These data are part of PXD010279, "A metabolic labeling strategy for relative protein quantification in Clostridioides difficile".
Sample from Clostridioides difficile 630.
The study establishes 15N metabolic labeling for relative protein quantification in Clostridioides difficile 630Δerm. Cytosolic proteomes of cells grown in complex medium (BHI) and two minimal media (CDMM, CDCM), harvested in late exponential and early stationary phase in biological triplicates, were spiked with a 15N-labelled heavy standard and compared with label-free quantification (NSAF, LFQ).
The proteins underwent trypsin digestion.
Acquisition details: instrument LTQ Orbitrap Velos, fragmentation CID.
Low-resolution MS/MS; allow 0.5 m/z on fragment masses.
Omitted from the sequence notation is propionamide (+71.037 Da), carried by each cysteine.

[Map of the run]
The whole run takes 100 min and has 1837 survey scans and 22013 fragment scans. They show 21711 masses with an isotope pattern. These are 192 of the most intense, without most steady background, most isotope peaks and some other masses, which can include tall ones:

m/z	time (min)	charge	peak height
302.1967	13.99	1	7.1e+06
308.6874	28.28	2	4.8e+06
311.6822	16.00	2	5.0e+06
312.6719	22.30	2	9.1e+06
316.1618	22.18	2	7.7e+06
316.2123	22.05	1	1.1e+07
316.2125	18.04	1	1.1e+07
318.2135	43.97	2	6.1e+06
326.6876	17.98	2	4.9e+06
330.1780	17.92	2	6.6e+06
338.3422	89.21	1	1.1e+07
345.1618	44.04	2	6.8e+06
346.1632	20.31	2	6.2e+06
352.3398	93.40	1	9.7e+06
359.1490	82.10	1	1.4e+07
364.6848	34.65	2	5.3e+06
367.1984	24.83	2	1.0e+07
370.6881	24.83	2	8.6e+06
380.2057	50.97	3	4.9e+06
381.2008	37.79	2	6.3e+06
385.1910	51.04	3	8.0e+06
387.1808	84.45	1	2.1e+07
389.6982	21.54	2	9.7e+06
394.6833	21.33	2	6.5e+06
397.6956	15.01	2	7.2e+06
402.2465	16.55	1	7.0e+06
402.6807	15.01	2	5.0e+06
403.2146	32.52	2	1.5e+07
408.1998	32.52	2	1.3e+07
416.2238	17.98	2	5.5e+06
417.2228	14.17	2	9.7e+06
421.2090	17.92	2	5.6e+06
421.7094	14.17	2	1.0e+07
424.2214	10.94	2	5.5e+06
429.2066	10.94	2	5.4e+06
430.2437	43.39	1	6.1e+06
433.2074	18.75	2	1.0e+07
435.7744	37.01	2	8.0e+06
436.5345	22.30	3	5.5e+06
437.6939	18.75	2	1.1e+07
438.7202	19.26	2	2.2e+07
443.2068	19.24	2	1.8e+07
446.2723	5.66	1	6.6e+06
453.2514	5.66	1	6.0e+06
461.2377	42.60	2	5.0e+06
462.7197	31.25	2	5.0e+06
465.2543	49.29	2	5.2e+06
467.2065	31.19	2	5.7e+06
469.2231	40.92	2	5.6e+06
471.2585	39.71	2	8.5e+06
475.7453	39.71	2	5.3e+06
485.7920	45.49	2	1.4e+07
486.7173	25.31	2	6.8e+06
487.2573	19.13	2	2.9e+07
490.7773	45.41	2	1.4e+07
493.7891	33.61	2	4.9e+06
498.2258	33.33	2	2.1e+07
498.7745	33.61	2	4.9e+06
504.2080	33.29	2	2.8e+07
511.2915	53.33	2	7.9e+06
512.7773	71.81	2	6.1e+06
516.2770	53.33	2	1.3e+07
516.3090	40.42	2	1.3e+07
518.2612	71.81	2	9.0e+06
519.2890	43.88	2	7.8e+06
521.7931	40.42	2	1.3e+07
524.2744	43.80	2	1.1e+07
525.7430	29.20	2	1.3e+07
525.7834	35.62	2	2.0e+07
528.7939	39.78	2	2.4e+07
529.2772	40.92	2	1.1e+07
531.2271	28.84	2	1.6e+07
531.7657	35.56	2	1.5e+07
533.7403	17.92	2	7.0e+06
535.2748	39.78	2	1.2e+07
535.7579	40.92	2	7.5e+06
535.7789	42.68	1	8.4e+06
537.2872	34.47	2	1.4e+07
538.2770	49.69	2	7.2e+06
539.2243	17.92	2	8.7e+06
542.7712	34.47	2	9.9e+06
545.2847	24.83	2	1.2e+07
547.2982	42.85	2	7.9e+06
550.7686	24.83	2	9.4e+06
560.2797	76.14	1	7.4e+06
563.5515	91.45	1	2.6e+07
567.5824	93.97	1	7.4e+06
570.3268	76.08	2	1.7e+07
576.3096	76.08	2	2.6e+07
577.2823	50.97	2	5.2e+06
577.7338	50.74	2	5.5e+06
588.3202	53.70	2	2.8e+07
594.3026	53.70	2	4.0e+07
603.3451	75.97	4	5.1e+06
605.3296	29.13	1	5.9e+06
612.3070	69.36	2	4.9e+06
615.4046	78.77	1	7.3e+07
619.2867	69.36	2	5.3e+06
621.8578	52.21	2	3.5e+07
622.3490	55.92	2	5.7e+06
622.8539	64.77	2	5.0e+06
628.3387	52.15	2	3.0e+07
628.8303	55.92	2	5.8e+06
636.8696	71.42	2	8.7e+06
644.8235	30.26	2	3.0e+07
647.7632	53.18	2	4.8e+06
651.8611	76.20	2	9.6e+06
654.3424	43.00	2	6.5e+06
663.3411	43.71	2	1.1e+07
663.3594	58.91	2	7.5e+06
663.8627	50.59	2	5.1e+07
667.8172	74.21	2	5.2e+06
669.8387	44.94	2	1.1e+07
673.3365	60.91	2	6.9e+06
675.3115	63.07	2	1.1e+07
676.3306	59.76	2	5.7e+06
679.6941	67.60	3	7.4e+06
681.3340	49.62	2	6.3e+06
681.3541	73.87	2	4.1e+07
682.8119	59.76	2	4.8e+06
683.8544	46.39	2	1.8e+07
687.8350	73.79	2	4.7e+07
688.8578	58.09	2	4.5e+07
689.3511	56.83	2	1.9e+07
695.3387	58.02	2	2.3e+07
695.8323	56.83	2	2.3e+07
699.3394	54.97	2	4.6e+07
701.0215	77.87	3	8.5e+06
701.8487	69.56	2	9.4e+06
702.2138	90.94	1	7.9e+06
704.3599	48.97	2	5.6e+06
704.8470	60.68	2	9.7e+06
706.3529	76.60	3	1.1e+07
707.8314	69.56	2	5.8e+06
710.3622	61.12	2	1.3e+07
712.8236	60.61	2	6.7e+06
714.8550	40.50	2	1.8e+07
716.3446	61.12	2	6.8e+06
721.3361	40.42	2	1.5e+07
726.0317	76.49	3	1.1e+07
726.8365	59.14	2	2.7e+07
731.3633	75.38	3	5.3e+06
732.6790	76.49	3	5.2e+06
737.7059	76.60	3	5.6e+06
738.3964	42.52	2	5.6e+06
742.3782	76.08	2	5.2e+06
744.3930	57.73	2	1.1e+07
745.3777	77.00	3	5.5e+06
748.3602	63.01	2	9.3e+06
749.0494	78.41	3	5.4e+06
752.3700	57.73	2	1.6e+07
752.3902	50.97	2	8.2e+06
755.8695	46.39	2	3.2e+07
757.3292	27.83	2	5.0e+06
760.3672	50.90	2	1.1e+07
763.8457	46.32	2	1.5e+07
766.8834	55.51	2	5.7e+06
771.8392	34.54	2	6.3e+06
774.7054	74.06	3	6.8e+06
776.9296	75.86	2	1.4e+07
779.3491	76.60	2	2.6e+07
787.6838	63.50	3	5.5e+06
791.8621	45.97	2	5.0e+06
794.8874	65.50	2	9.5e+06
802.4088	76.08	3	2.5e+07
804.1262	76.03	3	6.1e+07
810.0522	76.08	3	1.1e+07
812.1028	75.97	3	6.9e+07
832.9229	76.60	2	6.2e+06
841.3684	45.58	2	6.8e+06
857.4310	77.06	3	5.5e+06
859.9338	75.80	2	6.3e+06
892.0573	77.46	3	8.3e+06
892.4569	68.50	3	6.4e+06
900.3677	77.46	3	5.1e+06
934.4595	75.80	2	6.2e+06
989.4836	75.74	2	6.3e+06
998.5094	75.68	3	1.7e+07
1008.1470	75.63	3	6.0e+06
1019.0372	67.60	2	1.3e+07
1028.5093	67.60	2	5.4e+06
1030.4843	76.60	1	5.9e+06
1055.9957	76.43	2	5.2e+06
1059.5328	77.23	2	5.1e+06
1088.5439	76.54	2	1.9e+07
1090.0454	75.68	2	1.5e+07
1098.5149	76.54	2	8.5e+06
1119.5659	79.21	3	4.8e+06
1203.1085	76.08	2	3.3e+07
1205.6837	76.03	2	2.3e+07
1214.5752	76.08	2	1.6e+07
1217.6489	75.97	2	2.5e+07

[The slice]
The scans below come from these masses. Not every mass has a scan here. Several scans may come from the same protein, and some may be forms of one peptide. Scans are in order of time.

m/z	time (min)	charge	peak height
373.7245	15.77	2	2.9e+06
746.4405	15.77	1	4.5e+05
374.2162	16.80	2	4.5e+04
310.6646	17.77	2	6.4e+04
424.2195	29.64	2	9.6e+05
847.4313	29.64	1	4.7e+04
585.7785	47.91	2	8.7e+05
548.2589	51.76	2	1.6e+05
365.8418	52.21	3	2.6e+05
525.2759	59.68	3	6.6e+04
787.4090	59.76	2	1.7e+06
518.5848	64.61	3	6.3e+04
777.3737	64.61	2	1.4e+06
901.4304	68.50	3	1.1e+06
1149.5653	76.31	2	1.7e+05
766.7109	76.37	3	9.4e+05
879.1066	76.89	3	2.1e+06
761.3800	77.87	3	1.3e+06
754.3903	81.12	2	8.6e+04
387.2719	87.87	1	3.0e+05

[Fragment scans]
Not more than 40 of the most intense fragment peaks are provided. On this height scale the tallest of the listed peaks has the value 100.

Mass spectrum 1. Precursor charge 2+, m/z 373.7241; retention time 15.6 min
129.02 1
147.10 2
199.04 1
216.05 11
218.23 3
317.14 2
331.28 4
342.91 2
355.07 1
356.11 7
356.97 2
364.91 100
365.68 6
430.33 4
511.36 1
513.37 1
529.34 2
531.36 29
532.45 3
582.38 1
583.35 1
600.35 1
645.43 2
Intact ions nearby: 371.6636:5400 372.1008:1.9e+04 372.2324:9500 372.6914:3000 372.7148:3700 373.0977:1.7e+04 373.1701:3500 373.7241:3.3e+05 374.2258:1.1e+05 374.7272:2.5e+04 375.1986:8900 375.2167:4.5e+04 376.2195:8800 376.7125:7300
Marked peaks:
147.10 → y1 +K
218.23 → y2 +A
331.28 → y3 +I
430.33 → y4 +V
531.36 → y5 +T
216.05 → b2 +TN
529.34 → b5 +TVI
600.35 → b6 +A
364.91 → precursor-H2O 2+
532.45 → y5 13C
Possible sequences:
* TNTVIAK | 99%
Protein: Isoleucine--tRNA ligase (ileS, Q182V2)

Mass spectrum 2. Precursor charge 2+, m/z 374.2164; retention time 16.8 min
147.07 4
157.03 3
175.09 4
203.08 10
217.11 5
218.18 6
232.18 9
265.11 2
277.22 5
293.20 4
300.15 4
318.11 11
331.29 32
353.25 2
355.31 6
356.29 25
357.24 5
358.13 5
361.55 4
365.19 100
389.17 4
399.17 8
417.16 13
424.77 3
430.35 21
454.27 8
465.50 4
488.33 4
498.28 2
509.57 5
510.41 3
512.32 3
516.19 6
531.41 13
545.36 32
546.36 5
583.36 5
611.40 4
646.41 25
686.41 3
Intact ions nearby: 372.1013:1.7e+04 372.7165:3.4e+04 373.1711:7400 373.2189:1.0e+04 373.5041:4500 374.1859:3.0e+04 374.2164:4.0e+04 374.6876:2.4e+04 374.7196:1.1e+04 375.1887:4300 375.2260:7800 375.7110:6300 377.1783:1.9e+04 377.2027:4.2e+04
Relative to scan 1, the neutral mass is about 0.98 Da heavier. Shared peaks include that scan's y1, y2, y3, y4 and y5.
Marked peaks:
147.07 → y1 +K
218.18 → y2 +A
331.29 → y3 +I
430.35 → y4 +V
531.41 → y5 +T
646.41 → y6 +N(+0.98)
217.11 → b2 +TN(+0.98)
318.11 → b3 +T
417.16 → b4 +V
300.15 → b3-H2O
399.17 → b4-H2O
512.32 → b5-H2O
583.36 → b6-H2O
365.19 → precursor-H2O 2+
Possible sequences:
* TN(+0.98)TVIAK | 99%
Protein: Isoleucine--tRNA ligase (ileS, Q182V2)

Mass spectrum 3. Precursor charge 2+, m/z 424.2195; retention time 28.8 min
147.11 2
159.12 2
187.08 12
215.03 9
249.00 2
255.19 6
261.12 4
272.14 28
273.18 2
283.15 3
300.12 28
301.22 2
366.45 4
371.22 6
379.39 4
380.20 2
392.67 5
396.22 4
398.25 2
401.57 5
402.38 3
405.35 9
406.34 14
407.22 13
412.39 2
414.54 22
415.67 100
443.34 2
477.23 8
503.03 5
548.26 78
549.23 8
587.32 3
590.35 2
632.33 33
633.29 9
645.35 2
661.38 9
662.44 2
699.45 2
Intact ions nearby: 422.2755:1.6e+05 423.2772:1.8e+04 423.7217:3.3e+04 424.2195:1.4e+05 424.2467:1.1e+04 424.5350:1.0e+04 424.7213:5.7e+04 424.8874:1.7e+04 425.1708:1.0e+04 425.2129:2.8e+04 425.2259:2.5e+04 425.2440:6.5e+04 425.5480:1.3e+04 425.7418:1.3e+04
Marked peaks:
147.11 → y1 +K
261.12 → y2 +N
477.23 → y4 +SE
548.26 → y5 +A
661.38 → y6 +L
300.12 → b2 +WL
371.22 → b3 +A
587.32 → b5 +SE
272.14 → a2
415.67 → precursor-H2O 2+
549.23 → y5 13C
662.44 → y6 13C
Possible sequences:
* WLASENK | 99%
Protein: Isoleucine--tRNA ligase (ileS, Q182V2)

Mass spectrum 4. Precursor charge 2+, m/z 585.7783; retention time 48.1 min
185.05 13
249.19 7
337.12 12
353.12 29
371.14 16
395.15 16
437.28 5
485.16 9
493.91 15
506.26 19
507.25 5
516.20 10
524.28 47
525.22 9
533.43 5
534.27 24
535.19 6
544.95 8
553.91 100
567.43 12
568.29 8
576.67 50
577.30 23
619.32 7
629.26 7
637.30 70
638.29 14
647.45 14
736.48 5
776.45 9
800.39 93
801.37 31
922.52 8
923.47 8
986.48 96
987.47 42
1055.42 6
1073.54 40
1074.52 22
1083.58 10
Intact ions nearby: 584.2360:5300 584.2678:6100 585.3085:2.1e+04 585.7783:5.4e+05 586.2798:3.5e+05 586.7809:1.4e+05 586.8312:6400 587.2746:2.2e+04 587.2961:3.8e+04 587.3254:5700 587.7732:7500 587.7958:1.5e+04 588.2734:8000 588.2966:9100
Marked peaks:
395.15 → y3 +M(+15.99)TK
524.28 → y4 +E
637.30 → y5 +I
800.39 → y6 +Y
986.48 → y7 +W
493.91 → y7 2+
1073.54 → y8 +S
185.05 → b2 +PS
371.14 → b3 +W
534.27 → b4 +Y
647.45 → b5 +I
776.45 → b6 +E
923.47 → b7 +M(+15.99)
1055.42 → y8-H2O
353.12 → b3-H2O
516.20 → b4-H2O
629.26 → b5-H2O
506.26 → y4-H2O or a4
576.67 → precursor-H2O 2+
525.22 → y4 13C
535.19 → b4 13C
638.29 → y5 13C
801.37 → y6 13C
987.47 → y7 13C
1074.52 → y8 13C
Possible sequences:
* PSWYIEM(+15.99)TK | 99%
Protein: Isoleucine--tRNA ligase (ileS, Q182V2)

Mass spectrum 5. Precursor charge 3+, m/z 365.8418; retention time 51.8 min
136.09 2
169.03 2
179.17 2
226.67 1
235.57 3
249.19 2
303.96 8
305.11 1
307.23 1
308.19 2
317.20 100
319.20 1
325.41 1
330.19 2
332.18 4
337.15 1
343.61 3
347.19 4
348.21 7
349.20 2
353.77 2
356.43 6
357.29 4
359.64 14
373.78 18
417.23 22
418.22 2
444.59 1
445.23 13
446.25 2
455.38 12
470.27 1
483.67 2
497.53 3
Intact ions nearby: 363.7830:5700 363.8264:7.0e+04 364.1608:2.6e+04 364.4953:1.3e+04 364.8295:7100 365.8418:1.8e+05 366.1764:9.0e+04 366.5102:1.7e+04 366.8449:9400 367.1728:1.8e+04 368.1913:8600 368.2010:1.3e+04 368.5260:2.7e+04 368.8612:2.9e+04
Marked peaks:
235.57 → y4 2+
317.20 → y5 2+ +Y
373.78 → y6 2+ +I
455.38 → y7 2+ +Y
169.03 → b2-H2O
332.18 → b3-H2O
445.23 → b4-H2O
446.25 → b4-H2O 13C
Possible sequences:
* EGYIYEGHK | 99%
Protein: Isoleucine--tRNA ligase (ileS, Q182V2)

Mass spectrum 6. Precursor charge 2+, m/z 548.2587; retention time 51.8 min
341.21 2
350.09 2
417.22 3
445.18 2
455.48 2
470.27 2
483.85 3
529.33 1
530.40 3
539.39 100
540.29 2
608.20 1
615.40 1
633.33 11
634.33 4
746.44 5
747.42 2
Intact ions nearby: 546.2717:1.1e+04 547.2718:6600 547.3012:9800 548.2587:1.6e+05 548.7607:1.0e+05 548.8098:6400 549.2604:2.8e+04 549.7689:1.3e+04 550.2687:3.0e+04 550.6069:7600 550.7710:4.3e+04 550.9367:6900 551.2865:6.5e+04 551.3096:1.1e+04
Marked peaks:
341.21 → y3 +GHK
470.27 → y4 +E
633.33 → y5 +Y
746.44 → y6 +I
455.48 → y7 2+ +Y
483.85 → y8 2+ +G
350.09 → b3 +EGY
445.18 → b4-H2O
539.39 → precursor-H2O 2+
634.33 → y5 13C
747.42 → y6 13C
Possible sequences:
* EGYIYEGHK | 99%
Protein: Isoleucine--tRNA ligase (ileS, Q182V2)

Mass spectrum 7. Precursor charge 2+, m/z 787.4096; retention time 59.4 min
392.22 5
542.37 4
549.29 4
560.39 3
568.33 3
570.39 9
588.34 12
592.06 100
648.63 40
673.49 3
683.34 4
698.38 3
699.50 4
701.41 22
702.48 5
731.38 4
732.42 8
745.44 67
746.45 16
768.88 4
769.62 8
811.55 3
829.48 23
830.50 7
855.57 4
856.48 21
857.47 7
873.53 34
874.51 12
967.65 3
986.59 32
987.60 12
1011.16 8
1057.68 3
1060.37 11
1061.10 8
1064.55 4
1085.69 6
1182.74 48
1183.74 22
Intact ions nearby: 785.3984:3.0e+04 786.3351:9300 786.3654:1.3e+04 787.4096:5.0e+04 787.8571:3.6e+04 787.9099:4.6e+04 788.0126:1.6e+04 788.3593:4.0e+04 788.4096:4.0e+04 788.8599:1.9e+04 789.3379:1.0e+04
Marked peaks:
549.29 → y5
745.44 → y7 +PV
873.53 → y8 +Q
986.59 → y9 +I
1085.69 → y10 +V
1182.74 → y11 +P
592.06 → y11 2+
648.63 → y12 2+ +L
392.22 → b3 +YDL
588.34 → b5 +PV
701.41 → b6 +I
829.48 → b7 +Q
855.57 → y8-H2O
856.48 → y8-NH3
570.39 → b5-H2O
683.34 → b6-H2O
811.55 → b7-H2O
560.39 → a5
673.49 → a6
702.48 → b6 13C
746.45 → y7 13C
830.50 → b7 13C
857.47 → y8-NH3 13C
874.51 → y8 13C
987.60 → y9 13C
1183.74 → y11 13C
Possible sequences:
* YDLPVIQPVDETGK | 99%
Protein: Isoleucine--tRNA ligase (ileS, Q182V2)

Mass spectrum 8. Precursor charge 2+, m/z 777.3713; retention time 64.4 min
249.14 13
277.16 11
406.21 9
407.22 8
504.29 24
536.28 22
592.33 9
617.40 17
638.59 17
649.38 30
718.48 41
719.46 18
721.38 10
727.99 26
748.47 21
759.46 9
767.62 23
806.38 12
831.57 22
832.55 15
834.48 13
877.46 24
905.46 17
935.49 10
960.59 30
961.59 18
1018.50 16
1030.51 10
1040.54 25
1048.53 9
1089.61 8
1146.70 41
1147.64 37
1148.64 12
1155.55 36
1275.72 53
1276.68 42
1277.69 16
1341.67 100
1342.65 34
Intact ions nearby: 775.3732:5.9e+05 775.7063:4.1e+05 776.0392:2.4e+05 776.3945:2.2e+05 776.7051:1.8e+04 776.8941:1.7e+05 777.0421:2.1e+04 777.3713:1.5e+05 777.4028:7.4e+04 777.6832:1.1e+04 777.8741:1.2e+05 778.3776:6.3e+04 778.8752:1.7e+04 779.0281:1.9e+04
Marked peaks:
407.22 → y3 +EMK
536.28 → y4 +E
649.38 → y5 +L
748.47 → y6 +V
877.46 → y7 +E
1040.54 → y8 +Y
1155.55 → y9 +D
1341.67 → y11 +GE
727.99 → y12 2+ +L
806.38 → b7
905.46 → b8 +V
1018.50 → b9 +L
1342.65 → y11 13C
Possible sequences:
* VLGEDYEVLEEMK | 99%
Protein: Isoleucine--tRNA ligase (ileS, Q182V2)

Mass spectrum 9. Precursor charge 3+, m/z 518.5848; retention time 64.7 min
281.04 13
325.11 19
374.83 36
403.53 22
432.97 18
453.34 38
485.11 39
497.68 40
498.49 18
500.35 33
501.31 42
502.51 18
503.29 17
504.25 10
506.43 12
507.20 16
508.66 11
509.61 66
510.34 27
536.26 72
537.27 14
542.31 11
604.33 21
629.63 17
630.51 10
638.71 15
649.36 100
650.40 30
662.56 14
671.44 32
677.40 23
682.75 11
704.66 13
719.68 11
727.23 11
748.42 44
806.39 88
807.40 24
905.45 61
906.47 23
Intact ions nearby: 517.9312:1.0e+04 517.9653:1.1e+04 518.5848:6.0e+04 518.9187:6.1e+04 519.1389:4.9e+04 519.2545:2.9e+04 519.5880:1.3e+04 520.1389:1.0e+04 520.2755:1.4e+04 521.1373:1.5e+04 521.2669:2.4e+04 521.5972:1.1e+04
Same neutral mass as scan 8, at another charge and at about the same time. Recurring here: that scan's b7, b8, y4, y5 and y6.
Marked peaks:
536.26 → y4
649.36 → y5 +L
748.42 → y6 +V
374.83 → y6 2+
671.44 → y11 2+
677.40 → b6
806.39 → b7 +E
905.45 → b8 +V
453.34 → b8 2+
509.61 → b9 2+ +L
638.71 → b11 2+ +EE
704.66 → b12 2+ +M
537.27 → y4 13C
650.40 → y5 13C
807.40 → b7 13C
906.47 → b8 13C
Possible sequences:
* VLGEDYEVLEEMK | 90%
Protein: Isoleucine--tRNA ligase (ileS, Q182V2)

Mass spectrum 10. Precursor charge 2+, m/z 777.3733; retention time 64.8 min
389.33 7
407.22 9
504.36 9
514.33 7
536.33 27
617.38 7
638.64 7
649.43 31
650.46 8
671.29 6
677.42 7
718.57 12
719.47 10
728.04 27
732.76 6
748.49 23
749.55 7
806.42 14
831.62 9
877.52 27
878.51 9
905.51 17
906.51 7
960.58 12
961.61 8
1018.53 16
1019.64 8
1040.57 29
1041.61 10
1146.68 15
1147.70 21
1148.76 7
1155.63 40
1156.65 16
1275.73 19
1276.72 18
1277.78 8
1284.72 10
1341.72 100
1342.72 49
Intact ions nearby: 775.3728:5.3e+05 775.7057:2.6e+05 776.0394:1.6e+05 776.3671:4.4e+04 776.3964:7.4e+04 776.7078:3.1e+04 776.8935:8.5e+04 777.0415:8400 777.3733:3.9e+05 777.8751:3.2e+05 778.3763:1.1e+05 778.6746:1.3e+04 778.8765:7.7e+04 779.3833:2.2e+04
The same neutral mass as scan 9, in a different charge state and at about the same time. The peaks in common include scan 9's b6, b7, b8, y4, y5, y6 and y11 2+.
Marked peaks:
407.22 → y3 +EMK
536.33 → y4 +E
649.43 → y5 +L
748.49 → y6 +V
877.52 → y7 +E
1040.57 → y8 +Y
1155.63 → y9 +D
1284.72 → y10 +E
1341.72 → y11 +G
671.29 → y11 2+
728.04 → y12 2+ +L
514.33 → b5
677.42 → b6 +Y
806.42 → b7 +E
905.51 → b8 +V
1018.53 → b9 +L
1147.70 → b10 +E
1276.72 → b11 +E
389.33 → y3-H2O
650.46 → y5 13C
749.55 → y6 13C
878.51 → y7 13C
906.51 → b8 13C
1019.64 → b9 13C
1041.61 → y8 13C
1148.76 → b10 13C
1156.65 → y9 13C
1277.78 → b11 13C
1342.72 → y11 13C
Possible sequences:
* VLGEDYEVLEEMK | 99%
Protein: Isoleucine--tRNA ligase (ileS, Q182V2)

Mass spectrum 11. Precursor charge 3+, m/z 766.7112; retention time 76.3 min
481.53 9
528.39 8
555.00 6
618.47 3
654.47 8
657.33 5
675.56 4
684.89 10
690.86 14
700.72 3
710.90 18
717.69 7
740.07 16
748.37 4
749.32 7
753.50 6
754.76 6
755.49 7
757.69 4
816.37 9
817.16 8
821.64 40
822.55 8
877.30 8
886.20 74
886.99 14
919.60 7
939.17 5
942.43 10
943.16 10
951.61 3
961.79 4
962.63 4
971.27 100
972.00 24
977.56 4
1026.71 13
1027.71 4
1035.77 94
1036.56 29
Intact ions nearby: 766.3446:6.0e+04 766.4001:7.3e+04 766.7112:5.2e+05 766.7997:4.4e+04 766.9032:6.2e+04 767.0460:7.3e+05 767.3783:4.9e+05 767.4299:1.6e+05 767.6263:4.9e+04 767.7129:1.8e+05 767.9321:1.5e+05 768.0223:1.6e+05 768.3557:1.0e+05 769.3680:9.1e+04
Marked peaks:
618.47 → y5
481.53 → y8 2+ +PFV
555.00 → y9 2+ +M(+15.99)
675.56 → y11 2+ +QL
740.07 → y12 2+ +E
821.64 → y13 2+ +Y
886.20 → y14 2+ +E
942.43 → y15 2+ +L
971.27 → y16 2+ +G
1035.77 → y17 2+ +E
690.86 → y17 3+
528.39 → b5
657.33 → b6 +E
1026.71 → y17-H2O 2+
Possible sequences:
* DLEGLEYEQLM(+15.99)PFVEVDKK | 99%
Protein: Isoleucine--tRNA ligase (ileS, Q182V2)

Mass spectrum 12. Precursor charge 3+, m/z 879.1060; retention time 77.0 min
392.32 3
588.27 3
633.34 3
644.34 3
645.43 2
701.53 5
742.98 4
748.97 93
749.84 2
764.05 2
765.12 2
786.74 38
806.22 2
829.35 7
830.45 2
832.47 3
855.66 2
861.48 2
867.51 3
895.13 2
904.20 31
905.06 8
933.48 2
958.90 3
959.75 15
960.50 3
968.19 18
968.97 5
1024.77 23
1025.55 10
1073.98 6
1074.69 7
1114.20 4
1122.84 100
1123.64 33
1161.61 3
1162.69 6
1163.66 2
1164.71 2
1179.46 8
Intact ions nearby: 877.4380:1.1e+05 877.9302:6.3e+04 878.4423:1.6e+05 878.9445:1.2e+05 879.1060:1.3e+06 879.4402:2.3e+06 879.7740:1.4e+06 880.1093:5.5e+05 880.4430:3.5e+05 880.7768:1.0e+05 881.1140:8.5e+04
Relative to scan 7, this peptide measures about 1061.49 Da heavier. Shared peaks include scan 7's b3, b5, b6 and b7. Moved by the same mass, divided by the ion's charge: that scan's y11 2+ to 1122.84 (y20 2+ here), y12 2+ to 1179.46 (y21 2+ here).
Marked peaks:
644.34 → y5
832.47 → y7 +ST
933.48 → y8 +T
633.34 → y11 2+ +GKF
806.22 → y14 2+ +DET
855.66 → y15 2+ +V
904.20 → y16 2+ +P
968.19 → y17 2+ +Q
1024.77 → y18 2+ +I
1073.98 → y19 2+ +V
1122.84 → y20 2+ +P
1179.46 → y21 2+ +L
786.74 → y21 3+
392.32 → b3 +YDL
588.27 → b5 +PV
701.53 → b6 +I
829.35 → b7 +Q
959.75 → y17-NH3 2+
645.43 → y5 13C
830.45 → b7 13C
Possible sequences:
* YDLPVIQPVDETGKFTSTPWEGR | 99%
Protein: Isoleucine--tRNA ligase (ileS, Q182V2)

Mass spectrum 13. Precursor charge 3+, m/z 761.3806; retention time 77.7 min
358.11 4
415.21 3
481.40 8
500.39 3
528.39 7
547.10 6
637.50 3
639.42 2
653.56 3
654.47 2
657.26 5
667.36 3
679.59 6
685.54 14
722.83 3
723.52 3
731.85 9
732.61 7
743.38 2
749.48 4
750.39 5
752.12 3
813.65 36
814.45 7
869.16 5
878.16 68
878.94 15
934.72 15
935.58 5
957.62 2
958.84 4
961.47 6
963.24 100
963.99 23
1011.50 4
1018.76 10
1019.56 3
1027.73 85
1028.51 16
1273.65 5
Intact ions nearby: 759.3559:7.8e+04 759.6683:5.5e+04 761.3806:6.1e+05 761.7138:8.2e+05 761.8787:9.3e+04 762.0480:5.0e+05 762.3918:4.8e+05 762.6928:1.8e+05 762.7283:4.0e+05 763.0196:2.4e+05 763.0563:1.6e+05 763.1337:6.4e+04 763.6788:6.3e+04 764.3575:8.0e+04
Relative to scan 11, the neutral mass is about 15.99 Da lighter. Shared peaks include scan 11's b5, b6 and y8 2+. Shifted by that mass, divided by the ion's charge: that scan's y11 2+ to 667.36, y12 2+ to 731.85, y13 2+ to 813.65, y14 2+ to 878.16, y15 2+ to 934.72.
Marked peaks:
961.47 → y8
481.40 → y8 2+
667.36 → y11 2+ +QLM
731.85 → y12 2+ +E
813.65 → y13 2+ +Y
878.16 → y14 2+ +E
934.72 → y15 2+ +L
963.24 → y16 2+ +G
1027.73 → y17 2+ +E
685.54 → y17 3+
358.11 → b3 +DLE
415.21 → b4 +G
528.39 → b5 +L
657.26 → b6 +E
1018.76 → y17-H2O 2+
Possible sequences:
* DLEGLEYEQLMPFVEVDKK | 99%
Protein: Isoleucine--tRNA ligase (ileS, Q182V2)

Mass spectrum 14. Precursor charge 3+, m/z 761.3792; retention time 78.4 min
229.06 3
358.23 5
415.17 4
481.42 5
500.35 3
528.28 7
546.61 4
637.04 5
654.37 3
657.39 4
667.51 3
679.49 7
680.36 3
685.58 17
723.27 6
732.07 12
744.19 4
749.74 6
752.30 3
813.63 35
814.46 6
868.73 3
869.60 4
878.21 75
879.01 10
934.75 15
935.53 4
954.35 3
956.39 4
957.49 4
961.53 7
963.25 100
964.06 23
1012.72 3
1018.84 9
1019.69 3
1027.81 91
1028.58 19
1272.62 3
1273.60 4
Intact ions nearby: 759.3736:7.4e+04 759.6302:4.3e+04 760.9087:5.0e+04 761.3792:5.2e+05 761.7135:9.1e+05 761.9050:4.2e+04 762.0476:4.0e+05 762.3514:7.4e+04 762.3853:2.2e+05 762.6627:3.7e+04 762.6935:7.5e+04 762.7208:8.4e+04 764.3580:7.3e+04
The same precursor as scan 13. Shared peaks include scan 13's y11 2+, y12 2+, y13 2+, y14 2+, y15 2+, y16 2+, y17 2+ and y17 3+.
Marked peaks:
961.53 → y8
481.42 → y8 2+
667.51 → y11 2+ +QLM
732.07 → y12 2+ +E
813.63 → y13 2+ +Y
878.21 → y14 2+ +E
934.75 → y15 2+ +L
963.25 → y16 2+ +G
1027.81 → y17 2+ +E
685.58 → y17 3+
229.06 → b2 +DL
358.23 → b3 +E
415.17 → b4 +G
528.28 → b5 +L
657.39 → b6 +E
500.35 → a5
1018.84 → y17-H2O 2+ or y17-NH3 2+
Possible sequences:
* DLEGLEYEQLMPFVEVDKK | 99%
Protein: Isoleucine--tRNA ligase (ileS, Q182V2)

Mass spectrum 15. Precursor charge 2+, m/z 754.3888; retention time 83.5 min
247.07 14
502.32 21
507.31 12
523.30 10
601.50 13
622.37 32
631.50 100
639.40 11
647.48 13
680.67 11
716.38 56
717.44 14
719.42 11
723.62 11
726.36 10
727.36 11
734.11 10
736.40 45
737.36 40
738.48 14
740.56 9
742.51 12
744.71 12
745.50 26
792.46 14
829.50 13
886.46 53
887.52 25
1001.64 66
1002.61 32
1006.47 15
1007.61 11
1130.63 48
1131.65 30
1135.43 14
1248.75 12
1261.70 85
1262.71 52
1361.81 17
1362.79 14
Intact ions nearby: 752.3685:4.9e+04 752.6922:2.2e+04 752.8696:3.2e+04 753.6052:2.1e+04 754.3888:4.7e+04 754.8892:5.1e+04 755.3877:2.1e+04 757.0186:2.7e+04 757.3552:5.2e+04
Marked peaks:
502.32 → y4
601.50 → y5 +V
716.38 → y6 +D
829.50 → y7 +L
886.46 → y8 +G
1001.64 → y9 +D
1130.63 → y10 +E
1261.70 → y11 +M
631.50 → y11 2+
247.07 → b2 +FV
507.31 → b4 +ME
622.37 → b5 +D
792.46 → b7 +GL
1006.47 → b9 +DV
1135.43 → b10 +E
1248.75 → b11 +I
1361.81 → b12 +I
745.50 → precursor-H2O 2+
717.44 → y6 13C
887.52 → y8 13C
1002.61 → y9 13C
1007.61 → b9 13C
1131.65 → y10 13C
1262.71 → y11 13C
1362.79 → b12 13C
Possible sequences:
* FVMEDGLDVEIIK | 99%
Protein: Isoleucine--tRNA ligase (ileS, Q182V2)

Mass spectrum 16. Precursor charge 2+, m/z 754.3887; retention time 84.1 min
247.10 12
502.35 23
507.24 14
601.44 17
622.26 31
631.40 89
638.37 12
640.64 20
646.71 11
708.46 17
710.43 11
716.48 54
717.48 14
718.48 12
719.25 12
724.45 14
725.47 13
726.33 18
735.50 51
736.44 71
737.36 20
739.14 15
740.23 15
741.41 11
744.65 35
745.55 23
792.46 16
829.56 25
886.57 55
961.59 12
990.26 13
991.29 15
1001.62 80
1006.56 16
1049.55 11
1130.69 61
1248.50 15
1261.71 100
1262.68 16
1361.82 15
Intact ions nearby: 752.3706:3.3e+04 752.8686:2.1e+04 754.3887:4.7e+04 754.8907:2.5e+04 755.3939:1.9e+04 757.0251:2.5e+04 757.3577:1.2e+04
The same precursor as scan 15. The peaks in common include scan 15's y5, y6, y7, y8, y9, y10, y11 and y11 2+.
Marked peaks:
502.35 → y4
601.44 → y5 +V
716.48 → y6 +D
829.56 → y7 +L
886.57 → y8 +G
1001.62 → y9 +D
1130.69 → y10 +E
1261.71 → y11 +M
631.40 → y11 2+
247.10 → b2 +FV
507.24 → b4 +ME
622.26 → b5 +D
792.46 → b7 +GL
1006.56 → b9 +DV
1248.50 → b11 +EI
1361.82 → b12 +I
717.48 → y6 13C
1262.68 → y11 13C
Possible sequences:
* FVMEDGLDVEIIK | 99%
Protein: Isoleucine--tRNA ligase (ileS, Q182V2)

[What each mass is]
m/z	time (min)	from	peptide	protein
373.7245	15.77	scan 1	TNTVIAK	ileS
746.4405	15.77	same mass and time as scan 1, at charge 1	TNTVIAK	ileS
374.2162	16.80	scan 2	TN(+0.98)TVIAK	ileS
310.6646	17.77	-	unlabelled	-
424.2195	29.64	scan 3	WLASENK	ileS
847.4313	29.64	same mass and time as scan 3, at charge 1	WLASENK	ileS
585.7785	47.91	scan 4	PSWYIEM(+15.99)TK	ileS
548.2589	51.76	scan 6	EGYIYEGHK	ileS
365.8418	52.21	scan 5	EGYIYEGHK	ileS
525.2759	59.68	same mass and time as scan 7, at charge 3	YDLPVIQPVDETGK	ileS
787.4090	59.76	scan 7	YDLPVIQPVDETGK	ileS
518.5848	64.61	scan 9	VLGEDYEVLEEMK	ileS
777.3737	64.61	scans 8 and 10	VLGEDYEVLEEMK	ileS
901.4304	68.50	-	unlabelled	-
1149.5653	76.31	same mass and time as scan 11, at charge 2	DLEGLEYEQLM(+15.99)PFVEVDKK	ileS
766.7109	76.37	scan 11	DLEGLEYEQLM(+15.99)PFVEVDKK	ileS
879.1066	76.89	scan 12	YDLPVIQPVDETGKFTSTPWEGR	ileS
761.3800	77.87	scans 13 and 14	DLEGLEYEQLMPFVEVDKK	ileS
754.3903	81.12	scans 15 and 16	FVMEDGLDVEIIK	ileS
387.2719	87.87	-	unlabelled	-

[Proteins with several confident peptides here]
- Scans 1, 2, 3, 4, 5, 6, 7, 8, 9, 10, 11, 12, 13, 14, 15 and 16: 9 peptides of Isoleucine--tRNA ligase (ileS, Q182V2). These scans cover residues 170-178, 204-210, 264-276, 279-297, 333-375 and 402-410 of its 1035 residues.